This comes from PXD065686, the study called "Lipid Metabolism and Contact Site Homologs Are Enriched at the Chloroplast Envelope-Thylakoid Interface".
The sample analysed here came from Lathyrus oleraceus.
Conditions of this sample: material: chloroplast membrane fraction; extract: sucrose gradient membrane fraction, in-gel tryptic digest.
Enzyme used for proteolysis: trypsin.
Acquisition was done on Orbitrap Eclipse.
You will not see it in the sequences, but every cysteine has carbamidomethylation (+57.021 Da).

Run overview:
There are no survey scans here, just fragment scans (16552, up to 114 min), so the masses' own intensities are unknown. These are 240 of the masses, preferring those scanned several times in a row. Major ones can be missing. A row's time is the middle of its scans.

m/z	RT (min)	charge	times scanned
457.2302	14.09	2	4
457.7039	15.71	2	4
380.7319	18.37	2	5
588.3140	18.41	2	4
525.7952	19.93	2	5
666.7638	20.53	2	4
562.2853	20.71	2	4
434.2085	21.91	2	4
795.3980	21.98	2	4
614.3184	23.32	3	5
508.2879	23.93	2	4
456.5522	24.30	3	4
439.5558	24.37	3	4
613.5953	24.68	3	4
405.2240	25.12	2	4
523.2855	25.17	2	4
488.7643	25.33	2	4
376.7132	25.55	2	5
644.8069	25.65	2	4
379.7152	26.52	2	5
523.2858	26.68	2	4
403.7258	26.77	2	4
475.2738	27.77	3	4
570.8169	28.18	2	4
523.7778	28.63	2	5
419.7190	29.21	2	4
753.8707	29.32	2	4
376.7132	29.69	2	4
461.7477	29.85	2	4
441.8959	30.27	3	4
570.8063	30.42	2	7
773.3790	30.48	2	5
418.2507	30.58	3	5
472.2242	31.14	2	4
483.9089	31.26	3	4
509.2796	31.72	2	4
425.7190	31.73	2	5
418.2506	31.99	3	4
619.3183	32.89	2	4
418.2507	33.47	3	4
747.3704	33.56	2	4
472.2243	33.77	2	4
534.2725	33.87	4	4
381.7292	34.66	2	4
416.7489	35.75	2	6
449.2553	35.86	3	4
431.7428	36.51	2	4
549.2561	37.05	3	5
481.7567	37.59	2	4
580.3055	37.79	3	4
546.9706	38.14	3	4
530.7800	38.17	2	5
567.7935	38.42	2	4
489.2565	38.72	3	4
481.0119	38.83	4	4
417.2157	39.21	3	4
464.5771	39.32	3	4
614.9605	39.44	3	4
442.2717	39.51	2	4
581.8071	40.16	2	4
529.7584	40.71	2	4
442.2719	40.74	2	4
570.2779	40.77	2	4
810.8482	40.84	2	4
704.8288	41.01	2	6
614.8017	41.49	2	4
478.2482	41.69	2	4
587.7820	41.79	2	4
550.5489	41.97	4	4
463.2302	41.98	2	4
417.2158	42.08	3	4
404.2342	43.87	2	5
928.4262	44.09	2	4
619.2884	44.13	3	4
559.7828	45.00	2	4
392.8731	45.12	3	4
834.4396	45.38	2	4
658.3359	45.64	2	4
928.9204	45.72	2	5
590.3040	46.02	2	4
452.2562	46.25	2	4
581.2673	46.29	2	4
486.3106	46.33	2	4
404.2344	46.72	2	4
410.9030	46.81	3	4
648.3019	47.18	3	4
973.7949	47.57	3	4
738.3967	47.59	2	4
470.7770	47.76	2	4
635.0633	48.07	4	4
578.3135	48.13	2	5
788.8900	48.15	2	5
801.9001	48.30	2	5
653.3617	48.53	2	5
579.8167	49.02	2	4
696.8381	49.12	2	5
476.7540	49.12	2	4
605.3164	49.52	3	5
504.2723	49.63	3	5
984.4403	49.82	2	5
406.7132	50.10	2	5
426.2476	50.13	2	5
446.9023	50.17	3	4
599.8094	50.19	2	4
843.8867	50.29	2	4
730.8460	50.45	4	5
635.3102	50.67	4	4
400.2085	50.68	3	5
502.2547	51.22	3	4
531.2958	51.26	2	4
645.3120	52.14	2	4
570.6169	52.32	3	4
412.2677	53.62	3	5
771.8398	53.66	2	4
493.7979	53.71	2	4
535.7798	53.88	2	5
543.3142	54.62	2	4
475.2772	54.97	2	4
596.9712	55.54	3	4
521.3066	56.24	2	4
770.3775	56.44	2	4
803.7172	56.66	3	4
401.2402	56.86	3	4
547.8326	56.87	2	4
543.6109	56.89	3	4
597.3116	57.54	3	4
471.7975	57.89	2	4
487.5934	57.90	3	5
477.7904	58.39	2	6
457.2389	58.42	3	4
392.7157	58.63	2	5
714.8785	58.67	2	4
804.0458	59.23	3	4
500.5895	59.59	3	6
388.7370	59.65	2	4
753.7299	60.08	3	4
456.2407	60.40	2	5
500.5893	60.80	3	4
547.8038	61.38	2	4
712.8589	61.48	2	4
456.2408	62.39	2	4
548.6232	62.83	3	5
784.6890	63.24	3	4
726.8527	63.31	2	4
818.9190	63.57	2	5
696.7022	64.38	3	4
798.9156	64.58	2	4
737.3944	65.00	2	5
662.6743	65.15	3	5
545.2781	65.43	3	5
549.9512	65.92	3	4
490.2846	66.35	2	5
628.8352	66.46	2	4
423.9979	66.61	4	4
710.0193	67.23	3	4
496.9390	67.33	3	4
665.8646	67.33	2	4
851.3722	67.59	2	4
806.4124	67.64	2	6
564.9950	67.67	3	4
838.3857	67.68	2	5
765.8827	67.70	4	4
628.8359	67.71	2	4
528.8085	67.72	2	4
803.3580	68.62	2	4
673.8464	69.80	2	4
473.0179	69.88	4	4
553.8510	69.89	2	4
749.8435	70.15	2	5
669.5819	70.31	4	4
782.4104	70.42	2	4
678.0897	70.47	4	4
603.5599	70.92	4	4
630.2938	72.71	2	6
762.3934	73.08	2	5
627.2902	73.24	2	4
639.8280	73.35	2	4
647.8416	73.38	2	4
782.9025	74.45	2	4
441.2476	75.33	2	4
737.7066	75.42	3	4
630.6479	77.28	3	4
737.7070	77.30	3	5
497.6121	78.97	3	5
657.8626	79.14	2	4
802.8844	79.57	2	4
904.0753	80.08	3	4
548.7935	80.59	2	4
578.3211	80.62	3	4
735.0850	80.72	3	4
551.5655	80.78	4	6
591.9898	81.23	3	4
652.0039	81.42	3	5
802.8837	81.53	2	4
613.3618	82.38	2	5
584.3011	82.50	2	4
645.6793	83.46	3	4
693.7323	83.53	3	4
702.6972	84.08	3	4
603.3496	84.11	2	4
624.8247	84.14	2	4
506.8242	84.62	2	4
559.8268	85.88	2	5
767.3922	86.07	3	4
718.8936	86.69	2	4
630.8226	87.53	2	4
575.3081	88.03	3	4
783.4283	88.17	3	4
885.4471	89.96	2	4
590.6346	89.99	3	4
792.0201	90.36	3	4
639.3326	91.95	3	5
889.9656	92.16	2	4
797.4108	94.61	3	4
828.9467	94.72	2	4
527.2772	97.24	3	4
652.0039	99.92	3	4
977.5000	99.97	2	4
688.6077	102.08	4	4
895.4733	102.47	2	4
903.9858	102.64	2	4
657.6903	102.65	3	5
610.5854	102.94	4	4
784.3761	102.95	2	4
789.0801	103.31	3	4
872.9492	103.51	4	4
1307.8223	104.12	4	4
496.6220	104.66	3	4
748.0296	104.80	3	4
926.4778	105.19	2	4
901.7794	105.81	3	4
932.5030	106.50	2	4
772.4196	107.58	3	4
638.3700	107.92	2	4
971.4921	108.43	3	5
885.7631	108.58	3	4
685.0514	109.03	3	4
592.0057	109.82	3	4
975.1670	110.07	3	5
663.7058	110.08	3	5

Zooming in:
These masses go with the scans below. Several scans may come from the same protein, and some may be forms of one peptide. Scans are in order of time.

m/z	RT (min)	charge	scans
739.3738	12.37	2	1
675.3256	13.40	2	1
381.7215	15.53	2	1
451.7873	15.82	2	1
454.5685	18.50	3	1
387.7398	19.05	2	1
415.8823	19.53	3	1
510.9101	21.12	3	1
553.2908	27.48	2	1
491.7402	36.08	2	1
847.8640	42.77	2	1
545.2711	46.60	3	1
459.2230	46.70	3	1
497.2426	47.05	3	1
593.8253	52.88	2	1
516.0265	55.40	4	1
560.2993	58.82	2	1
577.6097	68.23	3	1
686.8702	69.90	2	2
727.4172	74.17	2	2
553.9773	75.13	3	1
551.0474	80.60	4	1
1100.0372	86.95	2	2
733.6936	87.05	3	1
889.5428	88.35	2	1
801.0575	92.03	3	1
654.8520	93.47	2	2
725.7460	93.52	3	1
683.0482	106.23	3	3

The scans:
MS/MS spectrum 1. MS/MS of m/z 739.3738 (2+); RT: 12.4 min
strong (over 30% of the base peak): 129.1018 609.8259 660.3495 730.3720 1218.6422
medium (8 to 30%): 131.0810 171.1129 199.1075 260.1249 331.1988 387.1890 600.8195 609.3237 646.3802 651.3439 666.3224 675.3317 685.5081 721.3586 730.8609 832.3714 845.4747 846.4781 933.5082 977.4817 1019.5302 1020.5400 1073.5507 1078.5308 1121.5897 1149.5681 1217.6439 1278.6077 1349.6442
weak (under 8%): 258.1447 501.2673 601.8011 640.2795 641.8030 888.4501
Fragment annotation:
m/z 646.3802: y5
m/z 977.4817: y8
m/z 1078.5308: y9
m/z 1149.5681: y10
m/z 1278.6077: y11
m/z 1349.6442: y12
m/z 675.3317: y12^2
m/z 501.2673: b5
m/z 832.3714: b8
m/z 1073.5507: b10
m/z 601.8011: b11^2
m/z 666.3224: b12^2
m/z 129.1018: y1-18
m/z 258.1447: y2-18
m/z 387.1890: y3-18
m/z 730.3720: precursor-18^2
m/z 730.8609: precursor-17^2
m/z 260.1249: int(ATS)
Best hit: KAEATSEDLKEEK [99%]
Protein: MAR-binding filament-like protein 1-1 (KIW84_074473, A0A9D4ZZZ5)

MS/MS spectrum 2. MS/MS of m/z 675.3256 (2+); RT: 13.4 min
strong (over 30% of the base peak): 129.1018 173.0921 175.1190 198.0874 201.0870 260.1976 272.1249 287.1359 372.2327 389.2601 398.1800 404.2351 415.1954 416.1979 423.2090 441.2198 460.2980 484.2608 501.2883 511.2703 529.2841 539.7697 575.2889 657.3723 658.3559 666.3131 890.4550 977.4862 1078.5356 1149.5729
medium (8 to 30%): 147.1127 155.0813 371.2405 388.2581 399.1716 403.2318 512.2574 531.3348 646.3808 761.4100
Compared with scan 1, the neutral mass is about 128.10 Da lighter. The peaks in common include that scan's y5, y8, y9 and y10.
Fragment annotation:
m/z 147.1127: y1
m/z 646.3808: y5
m/z 761.4100: y6
m/z 890.4550: y7
m/z 977.4862: y8
m/z 1078.5356: y9
m/z 539.7697: y9^2
m/z 1149.5729: y10
m/z 575.2889: y10^2
m/z 201.0870: b2
m/z 272.1249: b3
m/z 129.1018: y1-18
m/z 173.0921: a2
Best hit: AEATSEDLKEEK [99%]
Protein: MAR-binding filament-like protein 1-1 (KIW84_074473, A0A9D4ZZZ5)

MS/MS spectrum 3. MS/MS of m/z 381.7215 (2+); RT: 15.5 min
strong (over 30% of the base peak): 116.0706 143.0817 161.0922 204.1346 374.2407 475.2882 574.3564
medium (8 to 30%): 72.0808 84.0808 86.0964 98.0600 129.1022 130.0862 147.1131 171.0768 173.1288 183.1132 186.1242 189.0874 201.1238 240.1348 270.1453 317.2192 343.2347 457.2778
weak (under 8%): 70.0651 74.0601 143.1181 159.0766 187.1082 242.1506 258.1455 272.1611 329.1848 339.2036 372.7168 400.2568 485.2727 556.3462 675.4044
Fragment annotation:
m/z 147.1131: y1
m/z 204.1346: y2
m/z 317.2192: y3
m/z 374.2407: y4
m/z 475.2882: y5
m/z 574.3564: y6
m/z 675.4044: y7
m/z 189.0874: b2
m/z 129.1022: y1-18
m/z 130.0862: y1-17
m/z 186.1242: y2-18
m/z 187.1082: y2-17
m/z 457.2778: y5-18
m/z 556.3462: y6-18
m/z 171.0768: b2-18
m/z 270.1453: b3-18
m/z 161.0922: a2
m/z 372.7168: precursor-18^2
m/z 159.0766: int(TG)
m/z 173.1288: int(TV-28)
m/z 183.1132: int(TV-18)
m/z 201.1238: int(TV)
m/z 240.1348: int(VTG-18)
m/z 258.1455: int(VTG)
m/z 272.1611: int(TGL)
m/z 329.1848: int(TGLG)
m/z 72.0808: imm. V
m/z 74.0601: imm. T
m/z 84.0808: imm. K-17
m/z 86.0964: imm. L/I
Best hit: STVTGLGK [99%]
Protein: MAR-binding filament-like protein 1-1 (KIW84_074473, A0A9D4ZZZ5)

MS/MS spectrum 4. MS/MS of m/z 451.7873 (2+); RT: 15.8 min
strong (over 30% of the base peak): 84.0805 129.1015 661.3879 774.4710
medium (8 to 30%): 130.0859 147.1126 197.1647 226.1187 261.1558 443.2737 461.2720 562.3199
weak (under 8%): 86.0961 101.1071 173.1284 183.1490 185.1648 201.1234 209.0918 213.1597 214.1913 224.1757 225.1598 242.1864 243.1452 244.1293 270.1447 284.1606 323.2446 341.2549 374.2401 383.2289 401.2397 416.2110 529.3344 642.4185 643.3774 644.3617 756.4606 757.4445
Fragment annotation:
m/z 147.1126: y1
m/z 261.1558: y2
m/z 374.2401: y3
m/z 461.2720: y4
m/z 562.3199: y5
m/z 661.3879: y6
m/z 774.4710: y7
m/z 242.1864: b2
m/z 341.2549: b3
m/z 529.3344: b5
m/z 642.4185: b6
m/z 756.4606: b7
m/z 129.1015: y1-18
m/z 130.0859: y1-17
m/z 243.1452: y2-18
m/z 244.1293: y2-17
m/z 643.3774: y6-18
m/z 644.3617: y6-17
m/z 757.4445: y7-17
m/z 224.1757: b2-18
m/z 225.1598: b2-17
m/z 323.2446: b3-18
m/z 101.1071: a1
m/z 214.1913: a2
m/z 443.2737: precursor-17^2
m/z 173.1284: int(VT-28)
m/z 185.1648: int(LV-28)
m/z 201.1234: int(VT)
m/z 213.1597: int(LV)
m/z 401.2397: int(LVTS)
m/z 416.2110: int(TSLN)
m/z 84.0805: imm. K-17
m/z 86.0961: imm. L/I
Best hit: KLVTSLNK [99%]
Protein: MAR-binding filament-like protein 1-1 (KIW84_074473, A0A9D4ZZZ5)

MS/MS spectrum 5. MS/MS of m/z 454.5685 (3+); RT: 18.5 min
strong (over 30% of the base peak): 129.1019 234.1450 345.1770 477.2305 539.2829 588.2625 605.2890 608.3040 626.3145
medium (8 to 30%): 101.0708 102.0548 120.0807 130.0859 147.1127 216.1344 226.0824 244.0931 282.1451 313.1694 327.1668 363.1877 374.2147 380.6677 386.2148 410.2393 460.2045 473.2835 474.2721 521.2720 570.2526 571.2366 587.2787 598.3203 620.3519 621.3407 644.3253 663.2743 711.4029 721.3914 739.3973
Fragment annotation:
m/z 147.1127: y1
m/z 234.1450: y2
m/z 363.1877: y3
m/z 477.2305: y4
m/z 605.2890: y5
m/z 644.3253: b6
m/z 129.1019: y1-18
m/z 130.0859: y1-17
m/z 216.1344: y2-18
m/z 345.1770: y3-18
m/z 460.2045: y4-17
m/z 587.2787: y5-18
m/z 588.2625: y5-17
m/z 282.1451: b3-18
m/z 410.2393: b4-18
m/z 539.2829: b5-18
m/z 626.3145: b6-18
m/z 739.3973: b7-18
m/z 102.0548: a1
m/z 226.0824: int(NE-18)
m/z 244.0931: int(NE)
m/z 101.0708: imm. Q
Best hit: EGLKESLQNESK [99%]
Protein: MAR-binding filament-like protein 1-1 (KIW84_074473, A0A9D4ZZZ5)

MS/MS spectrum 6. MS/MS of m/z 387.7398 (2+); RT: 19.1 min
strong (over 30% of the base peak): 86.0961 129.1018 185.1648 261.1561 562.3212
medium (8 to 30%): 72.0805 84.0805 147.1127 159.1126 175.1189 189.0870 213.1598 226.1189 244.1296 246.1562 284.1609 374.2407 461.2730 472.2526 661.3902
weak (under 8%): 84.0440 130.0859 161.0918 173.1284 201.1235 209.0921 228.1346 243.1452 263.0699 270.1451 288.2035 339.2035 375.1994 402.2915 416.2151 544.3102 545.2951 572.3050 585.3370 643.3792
Against scan 4, this peptide measures about 128.10 Da lighter. Recurring here: scan 4's y1, y2, y3, y4, y5 and y6. Moved by the same mass: scan 4's b3 to 213.1598 (b2 here).
Fragment annotation:
m/z 147.1127: y1
m/z 261.1561: y2
m/z 374.2407: y3
m/z 461.2730: y4
m/z 562.3212: y5
m/z 661.3902: y6
m/z 213.1598: b2
m/z 129.1018: y1-18
m/z 130.0859: y1-17
m/z 243.1452: y2-18
m/z 244.1296: y2-17
m/z 544.3102: y5-18
m/z 545.2951: y5-17
m/z 643.3792: y6-18
m/z 185.1648: a2
m/z 161.0918: int(TS-28)
m/z 173.1284: int(VT-28)
m/z 189.0870: int(TS)
m/z 201.1235: int(VT)
m/z 228.1346: int(LN)
m/z 416.2151: int(TSLN)
m/z 72.0805: imm. V
m/z 84.0805: imm. K-17
m/z 86.0961: imm. L/I
Best hit: LVTSLNK [99%]
Protein: MAR-binding filament-like protein 1-1 (KIW84_074473, A0A9D4ZZZ5)

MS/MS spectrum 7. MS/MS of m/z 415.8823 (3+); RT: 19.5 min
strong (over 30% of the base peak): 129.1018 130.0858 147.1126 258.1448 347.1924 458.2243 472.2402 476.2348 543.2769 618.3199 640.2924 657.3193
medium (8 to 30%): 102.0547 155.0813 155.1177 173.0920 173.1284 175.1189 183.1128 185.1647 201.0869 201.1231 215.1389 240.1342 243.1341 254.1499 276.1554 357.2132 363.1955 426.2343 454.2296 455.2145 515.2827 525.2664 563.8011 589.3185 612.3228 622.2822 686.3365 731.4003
Fragment annotation:
m/z 147.1126: y1
m/z 276.1554: y2
m/z 347.1924: y3
m/z 476.2348: y4
m/z 589.3185: y5
m/z 357.2132: b3
m/z 472.2402: b4
m/z 543.2769: b5
m/z 657.3193: b6
m/z 129.1018: y1-18
m/z 130.0858: y1-17
m/z 258.1448: y2-18
m/z 458.2243: y4-18
m/z 686.3365: y6-17
m/z 454.2296: b4-18
m/z 455.2145: b4-17
m/z 525.2664: b5-18
m/z 640.2924: b6-17
m/z 515.2827: a5
m/z 173.0920: int(EA-28)
m/z 201.0869: int(EA)
m/z 215.1389: int(LE-28)
m/z 243.1341: int(LE)
m/z 102.0547: imm. E
Best hit: KLDDANLEAEK [99%]
Protein: MAR-binding filament-like protein 1-1 (KIW84_074473, A0A9D4ZZZ5)

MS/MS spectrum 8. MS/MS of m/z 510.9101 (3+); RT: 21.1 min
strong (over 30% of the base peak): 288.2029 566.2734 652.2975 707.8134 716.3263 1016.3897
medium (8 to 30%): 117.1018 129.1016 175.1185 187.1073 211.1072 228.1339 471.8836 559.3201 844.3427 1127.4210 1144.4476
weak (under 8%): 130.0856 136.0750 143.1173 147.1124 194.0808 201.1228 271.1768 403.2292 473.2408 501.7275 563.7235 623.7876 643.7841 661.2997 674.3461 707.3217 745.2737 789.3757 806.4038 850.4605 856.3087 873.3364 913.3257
Fragment annotation:
m/z 175.1185: y1
m/z 288.2029: y2
m/z 403.2292: y3
m/z 559.3201: y5
m/z 674.3461: y6
m/z 789.3757: y7
m/z 473.2408: y8^2
m/z 566.2734: y10^2
m/z 623.7876: y11^2
m/z 652.2975: y12^2
m/z 716.3263: y13^2
m/z 228.1339: b2
m/z 271.1768: y2-17
m/z 643.7841: y12-17^2
m/z 707.3217: y13-18^2
m/z 707.8134: y13-17^2
m/z 211.1072: b2-17
Best hit: VQGDGERDDGVDLR [99%]
Protein: PRC-barrel-like protein (KIW84_033905, A0A9D4XYW6)

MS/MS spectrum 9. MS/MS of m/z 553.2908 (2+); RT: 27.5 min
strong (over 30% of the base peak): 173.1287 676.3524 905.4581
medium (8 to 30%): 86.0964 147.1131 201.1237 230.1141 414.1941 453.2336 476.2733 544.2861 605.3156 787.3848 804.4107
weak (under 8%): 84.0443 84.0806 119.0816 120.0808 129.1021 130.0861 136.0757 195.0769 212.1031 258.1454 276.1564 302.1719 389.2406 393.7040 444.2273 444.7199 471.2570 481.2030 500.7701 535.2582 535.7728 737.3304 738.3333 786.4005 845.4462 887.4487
Fragment annotation:
m/z 147.1131: y1
m/z 276.1564: y2
m/z 389.2406: y3
m/z 476.2733: y4
m/z 605.3156: y5
m/z 676.3524: y6
m/z 804.4107: y7
m/z 905.4581: y8
m/z 453.2336: y8^2
m/z 201.1237: b2
m/z 302.1719: b3
m/z 129.1021: y1-18
m/z 130.0861: y1-17
m/z 258.1454: y2-18
m/z 786.4005: y7-18
m/z 787.3848: y7-17
m/z 393.7040: y7-18^2
m/z 887.4487: y8-18
m/z 444.2273: y8-18^2
m/z 444.7199: y8-17^2
m/z 500.7701: y9-18^2
m/z 173.1287: a2
m/z 544.2861: precursor-18^2
m/z 212.1031: int(TQ-18)
m/z 230.1141: int(TQ)
m/z 84.0443: imm. E-18
m/z 84.0806: imm. K-17
m/z 86.0964: imm. L/I
Best hit: SLTQAESLEK [99%]
Protein: adenylate kinase (KIW84_010529, A0A9D5BE43)

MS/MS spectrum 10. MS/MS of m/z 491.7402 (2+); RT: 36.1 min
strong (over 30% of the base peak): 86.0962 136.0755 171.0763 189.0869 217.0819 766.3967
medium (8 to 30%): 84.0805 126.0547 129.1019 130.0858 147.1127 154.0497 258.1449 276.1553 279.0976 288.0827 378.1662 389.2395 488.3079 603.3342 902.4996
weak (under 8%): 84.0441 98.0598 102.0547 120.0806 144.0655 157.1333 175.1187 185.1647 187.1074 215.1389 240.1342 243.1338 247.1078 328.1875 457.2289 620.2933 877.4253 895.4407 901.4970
Fragment annotation:
m/z 147.1127: y1
m/z 276.1553: y2
m/z 389.2395: y3
m/z 488.3079: y4
m/z 603.3342: y5
m/z 766.3967: y6
m/z 895.4407: y7
m/z 217.0819: b2
m/z 129.1019: y1-18
m/z 130.0858: y1-17
m/z 258.1449: y2-18
m/z 877.4253: y7-18
m/z 189.0869: a2
m/z 215.1389: int(LE-28)
m/z 243.1338: int(LE)
m/z 279.0976: int(YD)
m/z 328.1875: int(DVL)
m/z 378.1662: int(YDV)
m/z 457.2289: int(DVLE)
m/z 84.0441: imm. E-18
m/z 84.0805: imm. K-17
m/z 86.0962: imm. L/I
m/z 102.0547: imm. E
m/z 136.0755: imm. Y
Best hit: SEYDVLEK [99%]
Protein: MAR-binding filament-like protein 1-1 (KIW84_074473, A0A9D4ZZZ5)

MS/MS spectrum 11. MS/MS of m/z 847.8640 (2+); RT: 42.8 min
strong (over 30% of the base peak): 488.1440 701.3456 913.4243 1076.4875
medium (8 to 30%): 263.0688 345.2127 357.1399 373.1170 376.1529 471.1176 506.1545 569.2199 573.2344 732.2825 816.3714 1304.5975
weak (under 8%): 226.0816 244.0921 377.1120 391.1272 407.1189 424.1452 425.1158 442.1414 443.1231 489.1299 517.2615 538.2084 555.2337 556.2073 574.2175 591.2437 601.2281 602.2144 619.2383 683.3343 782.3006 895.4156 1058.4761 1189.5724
Fragment annotation:
m/z 345.2127: y3
m/z 517.2615: y5
m/z 701.3456: y7
m/z 816.3714: y8
m/z 913.4243: y9
m/z 1076.4875: y10
m/z 1189.5724: y11
m/z 1304.5975: y12
m/z 244.0921: b2
m/z 391.1272: b3
m/z 506.1545: b4
m/z 619.2383: b5
m/z 782.3006: b6
m/z 683.3343: y7-18
m/z 895.4156: y9-18
m/z 1058.4761: y10-18
m/z 226.0816: b2-18
m/z 373.1170: b3-18
m/z 488.1440: b4-18
m/z 489.1299: b4-17
m/z 601.2281: b5-18
m/z 602.2144: b5-17
m/z 591.2437: a5
m/z 263.0688: int(M[Oxidation]D)
m/z 357.1399: int(DPSG)
m/z 376.1529: int(M[Oxidation]DI)
m/z 377.1120: int(NM[Oxidation]D)
m/z 569.2199: int(PDPSGD)
Best hit: ENM[Oxidation]DIYPDPSGDPTK [99%]
Protein: AT1G65230-like protein (KIW84_033412, A0A9D4XWK2)

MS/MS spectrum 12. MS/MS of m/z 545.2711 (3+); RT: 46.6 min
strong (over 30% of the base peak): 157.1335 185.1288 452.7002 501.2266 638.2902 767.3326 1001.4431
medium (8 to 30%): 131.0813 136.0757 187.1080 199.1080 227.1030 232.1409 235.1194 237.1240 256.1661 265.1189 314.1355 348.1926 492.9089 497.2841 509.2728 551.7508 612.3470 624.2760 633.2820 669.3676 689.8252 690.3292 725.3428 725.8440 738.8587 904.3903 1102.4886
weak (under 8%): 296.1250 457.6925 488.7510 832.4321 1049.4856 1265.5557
Fragment annotation:
m/z 232.1409: y2
m/z 638.2902: y6
m/z 767.3326: y7
m/z 904.3903: y8
m/z 452.7002: y8^2
m/z 1001.4431: y9
m/z 501.2266: y9^2
m/z 1102.4886: y10
m/z 551.7508: y10^2
m/z 1265.5557: y11
m/z 633.2820: y11^2
m/z 689.8252: y12^2
m/z 725.3428: y13^2
m/z 185.1288: b2
m/z 256.1661: b3
m/z 624.2760: y11-18^2
m/z 157.1335: a2
m/z 199.1080: int(TP)
m/z 235.1194: int(PH)
m/z 237.1240: int(YT-28)
m/z 265.1189: int(YT)
m/z 348.1926: int(AIY)
m/z 136.0757: imm. Y
m/z 690.3292: y12^2 isotope
m/z 725.8440: y13^2 isotope
Best hit: ALAIYTPHEGGYEGR [99%]
Protein: NAD(P)H-quinone oxidoreductase subunit N, chloroplastic (KIW84_054178, A0A9D4WTQ9)

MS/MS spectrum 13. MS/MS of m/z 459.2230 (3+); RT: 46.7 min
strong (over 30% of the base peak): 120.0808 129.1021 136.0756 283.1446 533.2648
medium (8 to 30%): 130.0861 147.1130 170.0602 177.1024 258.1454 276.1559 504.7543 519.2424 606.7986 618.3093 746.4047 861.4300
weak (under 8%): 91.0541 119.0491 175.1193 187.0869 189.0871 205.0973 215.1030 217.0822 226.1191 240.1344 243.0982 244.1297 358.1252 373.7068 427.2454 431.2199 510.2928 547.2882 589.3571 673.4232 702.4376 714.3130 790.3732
Fragment annotation:
m/z 147.1130: y1
m/z 276.1559: y2
m/z 519.2424: y4
m/z 618.3093: y5
m/z 746.4047: y6
m/z 373.7068: y6^2
m/z 861.4300: y7
m/z 431.2199: y7^2
m/z 504.7543: y8^2
m/z 533.2648: y9^2
m/z 606.7986: y10^2
m/z 129.1021: y1-18
m/z 130.0861: y1-17
m/z 258.1454: y2-18
m/z 283.1446: a2
m/z 177.1024: int(FG-28)
m/z 205.0973: int(FG)
m/z 244.1297: int(DK)
m/z 120.0808: imm. F
m/z 136.0756: imm. Y
Best hit: YFGFDKVNEEK [99%]
Protein: Transmembrane protein (KIW84_020318, A0A9D4Y5C9)

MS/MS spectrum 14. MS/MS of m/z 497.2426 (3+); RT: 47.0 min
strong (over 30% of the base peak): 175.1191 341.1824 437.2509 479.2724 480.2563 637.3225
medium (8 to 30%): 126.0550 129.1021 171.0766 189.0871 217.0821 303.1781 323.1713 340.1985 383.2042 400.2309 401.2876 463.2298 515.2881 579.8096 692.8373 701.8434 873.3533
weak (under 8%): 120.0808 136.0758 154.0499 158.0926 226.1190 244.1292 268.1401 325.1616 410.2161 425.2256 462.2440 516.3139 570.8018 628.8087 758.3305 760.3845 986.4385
Fragment annotation:
m/z 175.1191: y1
m/z 401.2876: y3
m/z 516.3139: y4
m/z 760.3845: y6
m/z 515.2881: y8^2
m/z 579.8096: y9^2
m/z 637.3225: y10^2
m/z 701.8434: y11^2
m/z 217.0821: b2
m/z 158.0926: y1-17
m/z 570.8018: y9-18^2
m/z 628.8087: y10-17^2
m/z 692.8373: y11-18^2
m/z 189.0871: a2
Best hit: SEDELREDDLIR [99%]
Protein: PRC-barrel-like protein (KIW84_033905, A0A9D4XYW6)

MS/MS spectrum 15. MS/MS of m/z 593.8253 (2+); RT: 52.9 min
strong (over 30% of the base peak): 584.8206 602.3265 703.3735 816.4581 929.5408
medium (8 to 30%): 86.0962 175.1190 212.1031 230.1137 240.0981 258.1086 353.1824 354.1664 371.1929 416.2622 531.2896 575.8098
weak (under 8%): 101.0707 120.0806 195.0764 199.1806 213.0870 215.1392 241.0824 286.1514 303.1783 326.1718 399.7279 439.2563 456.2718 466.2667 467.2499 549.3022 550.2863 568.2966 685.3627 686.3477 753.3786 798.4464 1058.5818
Fragment annotation:
m/z 175.1190: y1
m/z 303.1783: y2
m/z 416.2622: y3
m/z 531.2896: y4
m/z 602.3265: y5
m/z 703.3735: y6
m/z 816.4581: y7
m/z 929.5408: y8
m/z 1058.5818: y9
m/z 258.1086: b2
m/z 371.1929: b3
m/z 286.1514: y2-17
m/z 685.3627: y6-18
m/z 686.3477: y6-17
m/z 798.4464: y7-18
m/z 399.7279: y7-18^2
m/z 456.2718: y8-18^2
m/z 240.0981: b2-18
m/z 241.0824: b2-17
m/z 353.1824: b3-18
m/z 354.1664: b3-17
m/z 466.2667: b4-18
m/z 467.2499: b4-17
m/z 568.2966: b5-17
m/z 753.3786: b7-18
m/z 101.0707: a1
m/z 230.1137: a2
m/z 584.8206: precursor-18^2
m/z 215.1392: int(LT)
m/z 86.0962: imm. L/I
Best hit: QELLTADLQR [99%]
Protein: PsbP domain-containing protein 2 (KIW84_051923, A0A9D5ABA6)

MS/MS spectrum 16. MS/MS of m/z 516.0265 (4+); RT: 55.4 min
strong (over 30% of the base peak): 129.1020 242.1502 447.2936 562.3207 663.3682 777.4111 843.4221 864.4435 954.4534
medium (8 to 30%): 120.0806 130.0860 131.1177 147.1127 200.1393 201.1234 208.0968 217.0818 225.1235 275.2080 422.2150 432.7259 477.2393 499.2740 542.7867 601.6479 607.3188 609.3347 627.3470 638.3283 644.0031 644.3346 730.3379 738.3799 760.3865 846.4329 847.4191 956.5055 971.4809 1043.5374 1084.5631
Fragment annotation:
m/z 147.1127: y1
m/z 275.2080: y2
m/z 447.2936: y4
m/z 562.3207: y5
m/z 663.3682: y6
m/z 777.4111: y7
m/z 864.4435: y8
m/z 432.7259: y8^2
m/z 607.3188: y16^3
m/z 242.1502: b2
m/z 1084.5631: b9
m/z 542.7867: b9^2
m/z 129.1020: y1-18
m/z 130.0860: y1-17
m/z 760.3865: y7-17
m/z 846.4329: y8-18
m/z 847.4191: y8-17
m/z 225.1235: b2-17
m/z 609.3347: b5-17
m/z 200.1393: int(AK)
m/z 201.1234: int(LS)
m/z 217.0818: int(TD)
Best hit: LQIDRLETDLSNTDTAKK [99%]
Protein: MAR-binding filament-like protein 1-1 (KIW84_074473, A0A9D4ZZZ5)

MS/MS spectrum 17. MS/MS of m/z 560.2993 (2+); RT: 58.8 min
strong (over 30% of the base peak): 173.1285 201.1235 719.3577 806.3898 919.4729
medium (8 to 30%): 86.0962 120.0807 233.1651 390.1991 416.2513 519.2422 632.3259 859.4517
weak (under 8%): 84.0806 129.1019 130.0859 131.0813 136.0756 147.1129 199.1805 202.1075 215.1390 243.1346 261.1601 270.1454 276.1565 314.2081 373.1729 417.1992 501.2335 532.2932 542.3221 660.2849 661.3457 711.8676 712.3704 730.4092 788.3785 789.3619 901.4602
Fragment annotation:
m/z 147.1129: y1
m/z 276.1565: y2
m/z 390.1991: y3
m/z 519.2422: y4
m/z 632.3259: y5
m/z 719.3577: y6
m/z 806.3898: y7
m/z 919.4729: y8
m/z 201.1235: b2
m/z 314.2081: b3
m/z 129.1019: y1-18
m/z 130.0859: y1-17
m/z 373.1729: y3-17
m/z 501.2335: y4-18
m/z 788.3785: y7-18
m/z 789.3619: y7-17
m/z 901.4602: y8-18
m/z 173.1285: a2
m/z 215.1390: int(LE-28)
m/z 243.1346: int(LE)
m/z 417.1992: int(SSLE)
m/z 84.0806: imm. K-17
m/z 86.0962: imm. L/I
Best hit: SLISSLENEK [99%]
Protein: MAR-binding filament-like protein 1-1 (KIW84_074473, A0A9D4ZZZ5)

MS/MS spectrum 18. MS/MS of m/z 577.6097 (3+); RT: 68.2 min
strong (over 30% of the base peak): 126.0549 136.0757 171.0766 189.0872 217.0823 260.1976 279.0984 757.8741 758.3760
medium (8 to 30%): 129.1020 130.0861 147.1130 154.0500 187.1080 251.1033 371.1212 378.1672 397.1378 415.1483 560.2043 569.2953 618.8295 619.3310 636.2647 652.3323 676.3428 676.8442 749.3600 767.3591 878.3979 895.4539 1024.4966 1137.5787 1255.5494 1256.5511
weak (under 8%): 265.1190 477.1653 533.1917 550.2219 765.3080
Compared with scan 10, the neutral mass is about 748.34 Da heavier. The peaks in common include scan 10's b2 and y1. Moved by the same mass: scan 10's y2 to 1024.4966 (y8 here), y3 to 1137.5787 (y9 here).
Fragment annotation:
m/z 147.1130: y1
m/z 260.1976: y2
m/z 652.3323: y5
m/z 767.3591: y6
m/z 895.4539: y7
m/z 1024.4966: y8
m/z 1137.5787: y9
m/z 569.2953: y9^2
m/z 618.8295: y10^2
m/z 676.3428: y11^2
m/z 757.8741: y12^2
m/z 217.0823: b2
m/z 129.1020: y1-18
m/z 130.0861: y1-17
m/z 477.1653: b4-18
m/z 189.0872: a2
m/z 251.1033: int(YD-28)
m/z 279.0984: int(YD)
m/z 378.1672: int(YDV)
m/z 136.0757: imm. Y
m/z 619.3310: y10^2 isotope
m/z 676.8442: y11^2 isotope
m/z 758.3760: y12^2 isotope
Best hit: SEYDVLEKDYNDLK [99%]
Protein: MAR-binding filament-like protein 1-1 (KIW84_074473, A0A9D4ZZZ5)

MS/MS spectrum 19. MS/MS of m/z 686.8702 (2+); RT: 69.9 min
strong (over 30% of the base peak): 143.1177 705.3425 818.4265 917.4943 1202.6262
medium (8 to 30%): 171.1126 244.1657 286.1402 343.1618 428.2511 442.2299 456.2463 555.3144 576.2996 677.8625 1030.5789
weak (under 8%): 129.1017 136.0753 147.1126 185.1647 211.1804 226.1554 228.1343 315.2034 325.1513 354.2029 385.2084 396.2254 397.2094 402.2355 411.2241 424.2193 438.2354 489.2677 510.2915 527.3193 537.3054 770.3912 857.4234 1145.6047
Fragment annotation:
m/z 147.1126: y1
m/z 244.1657: y2
m/z 315.2034: y3
m/z 402.2355: y4
m/z 489.2677: y5
m/z 576.2996: y6
m/z 705.3425: y7
m/z 818.4265: y8
m/z 917.4943: y9
m/z 1030.5789: y10
m/z 1145.6047: y11
m/z 1202.6262: y12
m/z 171.1126: b2
m/z 228.1343: b3
m/z 343.1618: b4
m/z 456.2463: b5
m/z 555.3144: b6
m/z 129.1017: y1-18
m/z 226.1554: y2-18
m/z 385.2084: y4-17
m/z 325.1513: b4-18
m/z 438.2354: b5-18
m/z 537.3054: b6-18
m/z 143.1177: a2
m/z 428.2511: a5
m/z 527.3193: a6
m/z 677.8625: precursor-18^2
m/z 286.1402: int(IGD)
Best hit: GIGDLVLESSSAPK [99%]
Protein: Thioredoxin domain-containing protein (KIW84_011276, A0A9D5BEL6)

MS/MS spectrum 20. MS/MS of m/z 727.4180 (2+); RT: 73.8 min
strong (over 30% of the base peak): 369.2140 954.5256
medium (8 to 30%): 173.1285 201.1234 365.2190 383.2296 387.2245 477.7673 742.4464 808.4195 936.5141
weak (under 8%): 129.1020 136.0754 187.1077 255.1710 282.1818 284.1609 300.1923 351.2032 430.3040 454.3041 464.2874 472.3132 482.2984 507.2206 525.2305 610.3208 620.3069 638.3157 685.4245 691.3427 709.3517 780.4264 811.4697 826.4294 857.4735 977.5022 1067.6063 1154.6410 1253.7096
Fragment annotation:
m/z 430.3040: y4
m/z 685.4245: y7
m/z 742.4464: y8
m/z 857.4735: y9
m/z 954.5256: y10
m/z 477.7673: y10^2
m/z 1067.6063: y11
m/z 1154.6410: y12
m/z 1253.7096: y13
m/z 201.1234: b2
m/z 300.1923: b3
m/z 387.2245: b4
m/z 129.1020: y1-18
m/z 936.5141: y10-18
m/z 282.1818: b3-18
m/z 369.2140: b4-18
m/z 482.2984: b5-18
m/z 173.1285: a2
m/z 187.1077: int(VS)
m/z 525.2305: int(PN[Deamidated]GPSA)
Best hit: TVVSIPN[Deamidated]GPSALAVK [99%]
Protein: Fructose-bisphosphate aldolase 2, chloroplastic (Q01517)

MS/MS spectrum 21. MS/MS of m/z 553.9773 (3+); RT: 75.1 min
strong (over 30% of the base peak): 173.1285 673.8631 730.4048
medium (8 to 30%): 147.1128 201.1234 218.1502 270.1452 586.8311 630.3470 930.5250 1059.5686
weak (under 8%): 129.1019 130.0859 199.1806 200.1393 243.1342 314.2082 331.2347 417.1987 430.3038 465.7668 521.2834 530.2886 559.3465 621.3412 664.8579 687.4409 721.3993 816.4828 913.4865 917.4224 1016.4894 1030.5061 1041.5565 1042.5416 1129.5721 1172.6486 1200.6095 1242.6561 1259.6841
Relative to scan 17, the neutral mass is about 540.33 Da heavier. The peaks in common include that scan's b2, b3 and y1. Moved by the same mass: scan 17's y2 to 816.4828 (y7 here), y3 to 930.5250 (y8 here), y4 to 1059.5686 (y9 here), y5 to 1172.6486 (y10 here), y6 to 1259.6841 (y11 here).
Fragment annotation:
m/z 147.1128: y1
m/z 218.1502: y2
m/z 331.2347: y3
m/z 430.3038: y4
m/z 559.3465: y5
m/z 687.4409: y6
m/z 816.4828: y7
m/z 930.5250: y8
m/z 465.7668: y8^2
m/z 1059.5686: y9
m/z 530.2886: y9^2
m/z 1172.6486: y10
m/z 586.8311: y10^2
m/z 1259.6841: y11
m/z 630.3470: y11^2
m/z 673.8631: y12^2
m/z 201.1234: b2
m/z 314.2082: b3
m/z 730.4048: b7
m/z 129.1019: y1-18
m/z 130.0859: y1-17
m/z 200.1393: y2-18
m/z 1041.5565: y9-18
m/z 1042.5416: y9-17
m/z 521.2834: y9-18^2
m/z 1242.6561: y11-17
m/z 621.3412: y11-18^2
m/z 664.8579: y12-18^2
m/z 721.3993: y13-18^2
m/z 173.1285: a2
m/z 243.1342: int(LE)
m/z 417.1987: int(SSLE)
Best hit: SLISSLENEKEVLAK [99%]
Protein: MAR-binding filament-like protein 1-1 (KIW84_074473, A0A9D4ZZZ5)

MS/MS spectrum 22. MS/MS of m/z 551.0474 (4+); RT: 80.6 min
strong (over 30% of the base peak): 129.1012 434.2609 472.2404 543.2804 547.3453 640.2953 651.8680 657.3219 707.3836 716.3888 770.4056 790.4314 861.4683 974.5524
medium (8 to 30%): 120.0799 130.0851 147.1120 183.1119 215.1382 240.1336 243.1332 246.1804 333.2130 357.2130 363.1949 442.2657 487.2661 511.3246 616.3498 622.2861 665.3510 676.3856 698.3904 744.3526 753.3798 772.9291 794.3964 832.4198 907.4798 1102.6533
Relative to scan 7, the neutral mass is about 955.54 Da heavier. Recurring here: scan 7's b3, b4, b5, b6 and y1.
Fragment annotation:
m/z 147.1120: y1
m/z 246.1804: y2
m/z 333.2130: y3
m/z 434.2609: y4
m/z 547.3453: y5
m/z 676.3856: y6
m/z 790.4314: y7
m/z 861.4683: y8
m/z 974.5524: y9
m/z 1102.6533: y10
m/z 616.3498: y11^2
m/z 651.8680: y12^2
m/z 716.3888: y13^2
m/z 772.9291: y14^2
m/z 357.2130: b3
m/z 472.2404: b4
m/z 543.2804: b5
m/z 657.3219: b6
m/z 770.4056: b7
m/z 129.1012: y1-18
m/z 130.0851: y1-17
m/z 707.3836: y13-18^2
m/z 640.2953: b6-17
m/z 753.3798: b7-17
m/z 215.1382: int(LT)
m/z 243.1332: int(LE)
m/z 442.2657: int(AEKL)
Best hit: KLDDANLEAEKLANELTSVK [99%]
Protein: MAR-binding filament-like protein 1-1 (KIW84_074473, A0A9D4ZZZ5)

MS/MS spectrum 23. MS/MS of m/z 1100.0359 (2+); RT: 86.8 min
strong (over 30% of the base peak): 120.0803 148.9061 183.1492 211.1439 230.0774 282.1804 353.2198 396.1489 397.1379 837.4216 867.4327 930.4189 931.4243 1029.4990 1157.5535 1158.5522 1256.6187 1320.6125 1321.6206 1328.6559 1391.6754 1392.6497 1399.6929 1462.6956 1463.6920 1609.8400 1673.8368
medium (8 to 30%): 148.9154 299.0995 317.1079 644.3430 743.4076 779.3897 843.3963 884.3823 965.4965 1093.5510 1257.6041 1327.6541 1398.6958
Fragment annotation:
m/z 843.3963: y7
m/z 930.4189: y8
m/z 1029.4990: y9
m/z 1157.5535: y10
m/z 1320.6125: y11
m/z 1391.6754: y12
m/z 1462.6956: y13
m/z 230.0774: b2
m/z 317.1079: b3
m/z 965.4965: y9-64
m/z 1093.5510: y10-64
m/z 1256.6187: y11-64
m/z 1327.6541: y12-64
m/z 1398.6958: y13-64
m/z 779.3897: y14-18^2
m/z 299.0995: b3-18
m/z 396.1489: b4-18
m/z 397.1379: b4-17
m/z 282.1804: int(PIA)
m/z 353.2198: int(PIAA)
m/z 644.3430: int(PIAAYQ)
m/z 931.4243: y8 isotope
m/z 1158.5522: y10 isotope
m/z 1321.6206: y11 isotope
m/z 1328.6559: y12-64 isotope
Best hit: DNSPLPIAAYQVSGEYSM[Oxidation]IK [90%]
Protein: Delta-aminolevulinic acid dehydratase, chloroplastic (HEMB, P30124)

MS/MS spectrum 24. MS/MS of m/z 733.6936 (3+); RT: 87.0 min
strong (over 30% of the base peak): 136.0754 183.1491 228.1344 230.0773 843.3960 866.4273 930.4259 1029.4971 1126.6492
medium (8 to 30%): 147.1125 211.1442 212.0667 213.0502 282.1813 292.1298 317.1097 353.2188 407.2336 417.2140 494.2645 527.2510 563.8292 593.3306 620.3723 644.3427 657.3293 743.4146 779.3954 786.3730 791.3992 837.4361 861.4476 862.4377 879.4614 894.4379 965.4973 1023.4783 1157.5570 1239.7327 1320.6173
Same neutral mass as scan 23, at another charge and at about the same time. Recurring here: that scan's b2, b3, y7, y8, y9, y10 and y11.
Fragment annotation:
m/z 147.1125: y1
m/z 407.2336: y3
m/z 494.2645: y4
m/z 657.3293: y5
m/z 786.3730: y6
m/z 843.3960: y7
m/z 930.4259: y8
m/z 1029.4971: y9
m/z 1157.5570: y10
m/z 1320.6173: y11
m/z 230.0773: b2
m/z 317.1097: b3
m/z 527.2510: b5
m/z 879.4614: b9
m/z 593.3306: y5-64
m/z 866.4273: y8-64
m/z 965.4973: y9-64
m/z 779.3954: y14-18^2
m/z 212.0667: b2-18
m/z 213.0502: b2-17
m/z 791.3992: b8-17
m/z 861.4476: b9-18
m/z 862.4377: b9-17
m/z 183.1491: int(PL-28)
m/z 211.1442: int(PL)
m/z 228.1344: int(QV)
m/z 282.1813: int(PIA)
m/z 292.1298: int(YQ)
m/z 353.2188: int(PIAA)
m/z 644.3427: int(PIAAYQ)
m/z 136.0754: imm. Y
Best hit: DNSPLPIAAYQVSGEYSM[Oxidation]IK [99%]
Protein: Delta-aminolevulinic acid dehydratase, chloroplastic (HEMB, P30124)

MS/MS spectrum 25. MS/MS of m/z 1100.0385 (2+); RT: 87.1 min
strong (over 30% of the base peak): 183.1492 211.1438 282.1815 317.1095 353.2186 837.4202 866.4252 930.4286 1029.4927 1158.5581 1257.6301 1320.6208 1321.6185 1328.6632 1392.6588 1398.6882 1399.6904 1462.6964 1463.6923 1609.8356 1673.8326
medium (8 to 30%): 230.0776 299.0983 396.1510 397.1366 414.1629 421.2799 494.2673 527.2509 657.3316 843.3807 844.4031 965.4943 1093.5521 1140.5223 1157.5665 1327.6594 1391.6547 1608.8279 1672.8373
The same neutral mass as scan 24, in a different charge state and at about the same time. Recurring here: scan 24's b5, y4, y5, y7, y8, y9, y10 and y11.
Fragment annotation:
m/z 494.2673: y4
m/z 657.3316: y5
m/z 843.3807: y7
m/z 930.4286: y8
m/z 1029.4927: y9
m/z 1157.5665: y10
m/z 1320.6208: y11
m/z 1391.6547: y12
m/z 1462.6964: y13
m/z 1672.8373: y15
m/z 230.0776: b2
m/z 317.1095: b3
m/z 414.1629: b4
m/z 527.2509: b5
m/z 866.4252: y8-64
m/z 965.4943: y9-64
m/z 1093.5521: y10-64
m/z 1140.5223: y10-17
m/z 1327.6594: y12-64
m/z 1398.6882: y13-64
m/z 1608.8279: y15-64
m/z 299.0983: b3-18
m/z 396.1510: b4-18
m/z 397.1366: b4-17
m/z 282.1815: int(PIA)
m/z 353.2186: int(PIAA)
m/z 421.2799: int(PLPI)
m/z 1321.6185: y11 isotope
m/z 1328.6632: y12-64 isotope
m/z 1399.6904: y13-64 isotope
Best hit: DNSPLPIAAYQVSGEYSM[Oxidation]IK [99%]
Protein: Delta-aminolevulinic acid dehydratase, chloroplastic (HEMB, P30124)

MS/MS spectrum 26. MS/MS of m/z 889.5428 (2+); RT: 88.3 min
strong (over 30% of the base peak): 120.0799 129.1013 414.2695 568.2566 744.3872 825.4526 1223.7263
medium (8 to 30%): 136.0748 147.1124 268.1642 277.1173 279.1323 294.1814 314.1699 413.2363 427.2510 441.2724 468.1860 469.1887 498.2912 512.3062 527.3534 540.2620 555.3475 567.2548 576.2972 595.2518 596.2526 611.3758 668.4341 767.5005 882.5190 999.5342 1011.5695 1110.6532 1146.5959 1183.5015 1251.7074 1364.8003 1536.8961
Fragment annotation:
m/z 147.1124: y1
m/z 414.2695: y4
m/z 527.3534: y5
m/z 1011.5695: y9
m/z 1110.6532: y10
m/z 1223.7263: y11
m/z 1536.8961: y14
m/z 555.3475: b5
m/z 668.4341: b6
m/z 767.5005: b7
m/z 1251.7074: b11
m/z 1364.8003: b12
m/z 129.1013: y1-18
m/z 268.1642: int(IPG)
m/z 314.1699: int(VDV)
m/z 427.2510: int(IVDV)
m/z 441.2724: int(VLVE)
Best hit: KIVDVLVEQNIIPGIK [90%]
Protein: Fructose-bisphosphate aldolase 2, chloroplastic (Q01517)

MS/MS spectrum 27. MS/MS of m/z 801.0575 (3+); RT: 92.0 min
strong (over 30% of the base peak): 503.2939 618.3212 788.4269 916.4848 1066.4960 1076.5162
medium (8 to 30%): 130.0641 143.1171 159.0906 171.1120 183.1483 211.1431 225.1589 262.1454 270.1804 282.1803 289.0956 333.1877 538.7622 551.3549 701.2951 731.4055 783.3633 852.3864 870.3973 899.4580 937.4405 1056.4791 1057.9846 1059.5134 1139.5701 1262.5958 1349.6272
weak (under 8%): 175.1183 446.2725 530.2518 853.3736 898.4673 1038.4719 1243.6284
Fragment annotation:
m/z 175.1183: y1
m/z 333.1877: y3
m/z 446.2725: y4
m/z 503.2939: y5
m/z 618.3212: y6
m/z 731.4055: y7
m/z 788.4269: y8
m/z 916.4848: y9
m/z 1076.5162: y10
m/z 538.7622: y10^2
m/z 1262.5958: y11
m/z 1349.6272: y12
m/z 1066.4960: y20^2
m/z 171.1120: b2
m/z 270.1804: b3
m/z 551.3549: b6
m/z 1139.5701: b12
m/z 898.4673: y9-18
m/z 899.4580: y9-17
m/z 530.2518: y10-17^2
m/z 1057.9846: y20-17^2
m/z 143.1171: a2
m/z 183.1483: int(PL-28)
m/z 211.1431: int(PL)
m/z 282.1803: int(PLA)
m/z 289.0956: int(CQ)
m/z 159.0906: imm. W
Best hit: GLVPLAGSNNESWCQGLDGLASR [99%]
Protein: Fructose-bisphosphate aldolase 2, chloroplastic (Q01517)

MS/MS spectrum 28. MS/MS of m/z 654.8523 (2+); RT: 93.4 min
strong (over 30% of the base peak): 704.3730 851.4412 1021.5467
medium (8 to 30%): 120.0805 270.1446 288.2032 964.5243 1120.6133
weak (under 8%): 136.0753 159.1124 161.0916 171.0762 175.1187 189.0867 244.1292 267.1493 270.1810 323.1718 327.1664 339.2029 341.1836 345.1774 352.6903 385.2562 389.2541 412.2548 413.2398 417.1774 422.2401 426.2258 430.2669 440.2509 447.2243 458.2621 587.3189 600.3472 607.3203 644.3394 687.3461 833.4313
Fragment annotation:
m/z 175.1187: y1
m/z 288.2032: y2
m/z 607.3203: y5
m/z 704.3730: y6
m/z 352.6903: y6^2
m/z 851.4412: y7
m/z 426.2258: y7^2
m/z 964.5243: y8
m/z 1021.5467: y9
m/z 1120.6133: y10
m/z 189.0867: b2
m/z 345.1774: b4
m/z 458.2621: b5
m/z 687.3461: y6-17
m/z 833.4313: y7-18
m/z 171.0762: b2-18
m/z 270.1446: b3-18
m/z 327.1664: b4-18
m/z 440.2509: b5-18
m/z 587.3189: b6-18
m/z 161.0916: a2
m/z 430.2669: a5
m/z 244.1292: int(SVG)
m/z 270.1810: int(VGL)
m/z 417.1774: int(PGFD)
m/z 120.0805: imm. F
Best hit: TSVGLFPGFDLR [99%]
Protein: DUF7781 domain-containing protein (KIW84_040646, A0A9D5AQ22)

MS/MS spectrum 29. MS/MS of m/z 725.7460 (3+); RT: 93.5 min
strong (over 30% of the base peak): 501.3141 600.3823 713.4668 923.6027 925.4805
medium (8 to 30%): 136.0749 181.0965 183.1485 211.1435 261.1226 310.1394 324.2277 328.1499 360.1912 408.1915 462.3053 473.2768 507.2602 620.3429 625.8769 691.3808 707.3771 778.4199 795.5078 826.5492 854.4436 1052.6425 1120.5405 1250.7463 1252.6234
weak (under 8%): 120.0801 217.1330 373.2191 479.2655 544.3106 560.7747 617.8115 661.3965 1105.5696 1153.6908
Fragment annotation:
m/z 501.3141: y4
m/z 600.3823: y5
m/z 713.4668: y6
m/z 826.5492: y7
m/z 923.6027: y8
m/z 462.3053: y8^2
m/z 1052.6425: y9
m/z 1153.6908: y10
m/z 1250.7463: y11
m/z 625.8769: y11^2
m/z 661.3965: y12^2
m/z 408.1915: b3
m/z 507.2602: b4
m/z 620.3429: b5
m/z 691.3808: b6
m/z 854.4436: b7
m/z 925.4805: b8
m/z 1252.6234: b11
m/z 1105.5696: b10-18
m/z 217.1330: a2
m/z 479.2655: a4
m/z 183.1485: int(PL-28)
m/z 211.1435: int(PL)
m/z 261.1226: int(PY)
m/z 310.1394: int(PTE-18)
m/z 324.2277: int(PLL)
m/z 328.1499: int(PTE)
m/z 360.1912: int(PYV)
m/z 473.2768: int(PYVI)
m/z 544.3106: int(PYVIA)
m/z 707.3771: int(PYVIAY)
m/z 120.0801: imm. F
m/z 136.0749: imm. Y
Best hit: FPYVIAYAPTEPLLVPTRK [98%]
Protein: Protein COFACTOR ASSEMBLY OF COMPLEX C SUBUNIT B ccb3 (KIW84_065106, A0A9D4WDD6)

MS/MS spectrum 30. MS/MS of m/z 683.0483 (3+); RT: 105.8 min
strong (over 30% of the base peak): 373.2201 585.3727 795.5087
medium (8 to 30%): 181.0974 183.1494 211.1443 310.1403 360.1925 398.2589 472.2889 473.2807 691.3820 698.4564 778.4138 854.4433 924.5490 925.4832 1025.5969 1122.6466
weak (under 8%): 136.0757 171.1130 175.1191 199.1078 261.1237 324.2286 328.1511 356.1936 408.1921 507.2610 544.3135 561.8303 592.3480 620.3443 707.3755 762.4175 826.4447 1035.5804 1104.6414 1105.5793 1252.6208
Against scan 29, the neutral mass is about 128.09 Da lighter. Shared peaks include scan 29's b3, b4, b5, b6, b7, b8 and b11. Moved by the same mass: scan 29's y4 to 373.2201 (y3 here), y5 to 472.2889 (y4 here), y6 to 585.3727 (y5 here), y7 to 698.4564 (y6 here), y8 to 795.5087 (y7 here).
Fragment annotation:
m/z 175.1191: y1
m/z 373.2201: y3
m/z 472.2889: y4
m/z 585.3727: y5
m/z 698.4564: y6
m/z 795.5087: y7
m/z 398.2589: y7^2
m/z 924.5490: y8
m/z 1025.5969: y9
m/z 1122.6466: y10
m/z 561.8303: y10^2
m/z 408.1921: b3
m/z 507.2610: b4
m/z 620.3443: b5
m/z 691.3820: b6
m/z 854.4433: b7
m/z 925.4832: b8
m/z 1252.6208: b11
m/z 356.1936: y3-17
m/z 1104.6414: y10-18
m/z 1105.5793: b10-18
m/z 592.3480: a5
m/z 826.4447: a7
m/z 171.1130: int(PT-28)
m/z 181.0974: int(PT-18)
m/z 183.1494: int(PL-28)
m/z 199.1078: int(PT)
m/z 211.1443: int(PL)
m/z 261.1237: int(PY)
m/z 310.1403: int(PTE-18)
m/z 324.2286: int(PLL)
m/z 328.1511: int(PTE)
m/z 360.1925: int(PYV)
m/z 544.3135: int(PYVIA)
m/z 707.3755: int(PYVIAY)
m/z 136.0757: imm. Y
Best hit: FPYVIAYAPTEPLLVPTR [99%]
Protein: Protein COFACTOR ASSEMBLY OF COMPLEX C SUBUNIT B ccb3 (KIW84_065106, A0A9D4WDD6)

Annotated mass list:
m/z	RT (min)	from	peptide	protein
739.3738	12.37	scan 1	KAEATSEDLKEEK	MAR-binding filament-like protein 1-1 (A0A9D4ZZZ5)
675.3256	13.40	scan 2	AEATSEDLKEEK	MAR-binding filament-like protein 1-1 (A0A9D4ZZZ5)
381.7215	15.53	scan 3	STVTGLGK	MAR-binding filament-like protein 1-1 (A0A9D4ZZZ5)
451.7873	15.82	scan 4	KLVTSLNK	MAR-binding filament-like protein 1-1 (A0A9D4ZZZ5)
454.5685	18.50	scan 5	EGLKESLQNESK	MAR-binding filament-like protein 1-1 (A0A9D4ZZZ5)
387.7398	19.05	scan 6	LVTSLNK	MAR-binding filament-like protein 1-1 (A0A9D4ZZZ5)
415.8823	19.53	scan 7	KLDDANLEAEK	MAR-binding filament-like protein 1-1 (A0A9D4ZZZ5)
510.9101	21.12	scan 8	VQGDGERDDGVDLR	PRC-barrel-like protein (A0A9D4XYW6)
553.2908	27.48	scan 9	SLTQAESLEK	adenylate kinase (A0A9D5BE43)
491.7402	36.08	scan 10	SEYDVLEK	MAR-binding filament-like protein 1-1 (A0A9D4ZZZ5)
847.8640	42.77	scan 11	ENM[Oxidation]DIYPDPSGDPTK	AT1G65230-like protein (A0A9D4XWK2)
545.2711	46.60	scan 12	ALAIYTPHEGGYEGR	NAD(P)H-quinone oxidoreductase subunit N, chloroplastic (A0A9D4WTQ9)
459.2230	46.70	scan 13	YFGFDKVNEEK	Transmembrane protein (A0A9D4Y5C9)
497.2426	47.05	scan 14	SEDELREDDLIR	PRC-barrel-like protein (A0A9D4XYW6)
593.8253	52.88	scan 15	QELLTADLQR	PsbP domain-containing protein 2 (A0A9D5ABA6)
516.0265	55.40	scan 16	LQIDRLETDLSNTDTAKK	MAR-binding filament-like protein 1-1 (A0A9D4ZZZ5)
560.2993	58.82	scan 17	SLISSLENEK	MAR-binding filament-like protein 1-1 (A0A9D4ZZZ5)
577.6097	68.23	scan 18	SEYDVLEKDYNDLK	MAR-binding filament-like protein 1-1 (A0A9D4ZZZ5)
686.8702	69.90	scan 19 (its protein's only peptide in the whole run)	GIGDLVLESSSAPK	Thioredoxin domain-containing protein (A0A9D5BEL6) (rests on one peptide)
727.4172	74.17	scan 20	TVVSIPN[Deamidated]GPSALAVK	Fructose-bisphosphate aldolase 2, chloroplastic (Q01517)
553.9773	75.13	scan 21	SLISSLENEKEVLAK	MAR-binding filament-like protein 1-1 (A0A9D4ZZZ5)
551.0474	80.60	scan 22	KLDDANLEAEKLANELTSVK	MAR-binding filament-like protein 1-1 (A0A9D4ZZZ5)
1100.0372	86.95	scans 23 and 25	DNSPLPIAAYQVSGEYSM[Oxidation]IK	HEMB
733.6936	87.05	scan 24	DNSPLPIAAYQVSGEYSM[Oxidation]IK	HEMB
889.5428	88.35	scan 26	KIVDVLVEQNIIPGIK	Fructose-bisphosphate aldolase 2, chloroplastic (Q01517)
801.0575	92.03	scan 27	GLVPLAGSNNESWCQGLDGLASR	Fructose-bisphosphate aldolase 2, chloroplastic (Q01517)
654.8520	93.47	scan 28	TSVGLFPGFDLR	DUF7781 domain-containing protein (A0A9D5AQ22)
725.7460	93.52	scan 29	FPYVIAYAPTEPLLVPTRK	Protein COFACTOR ASSEMBLY OF COMPLEX C SUBUNIT B ccb3 (A0A9D4WDD6)
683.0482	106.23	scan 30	FPYVIAYAPTEPLLVPTR	Protein COFACTOR ASSEMBLY OF COMPLEX C SUBUNIT B ccb3 (A0A9D4WDD6)

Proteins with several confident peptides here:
- Scans 1, 2, 3, 4, 5, 6, 7, 10, 16, 17, 18, 21 and 22: 13 peptides of MAR-binding filament-like protein 1-1 (KIW84_074473, A0A9D4ZZZ5). These scans cover residues 309-316, 330-347, 456-469, 519-530, 591-610, 647-667 and 716-730 of its 829 residues.
- Scans 8 and 14: 2 peptides of PRC-barrel-like protein (KIW84_033905, A0A9D4XYW6). These scans cover residues 115-140 of its 383 residues.
- Scans 20, 26 and 27: 3 peptides of Fructose-bisphosphate aldolase 2, chloroplastic (Q01517). These scans cover residues 83-98, 102-124 and 140-154 of its 349 residues.
- Scans 29 and 30: 2 peptides of Protein COFACTOR ASSEMBLY OF COMPLEX C SUBUNIT B ccb3 (KIW84_065106, A0A9D4WDD6). These scans cover residues 144-162 of its 203 residues.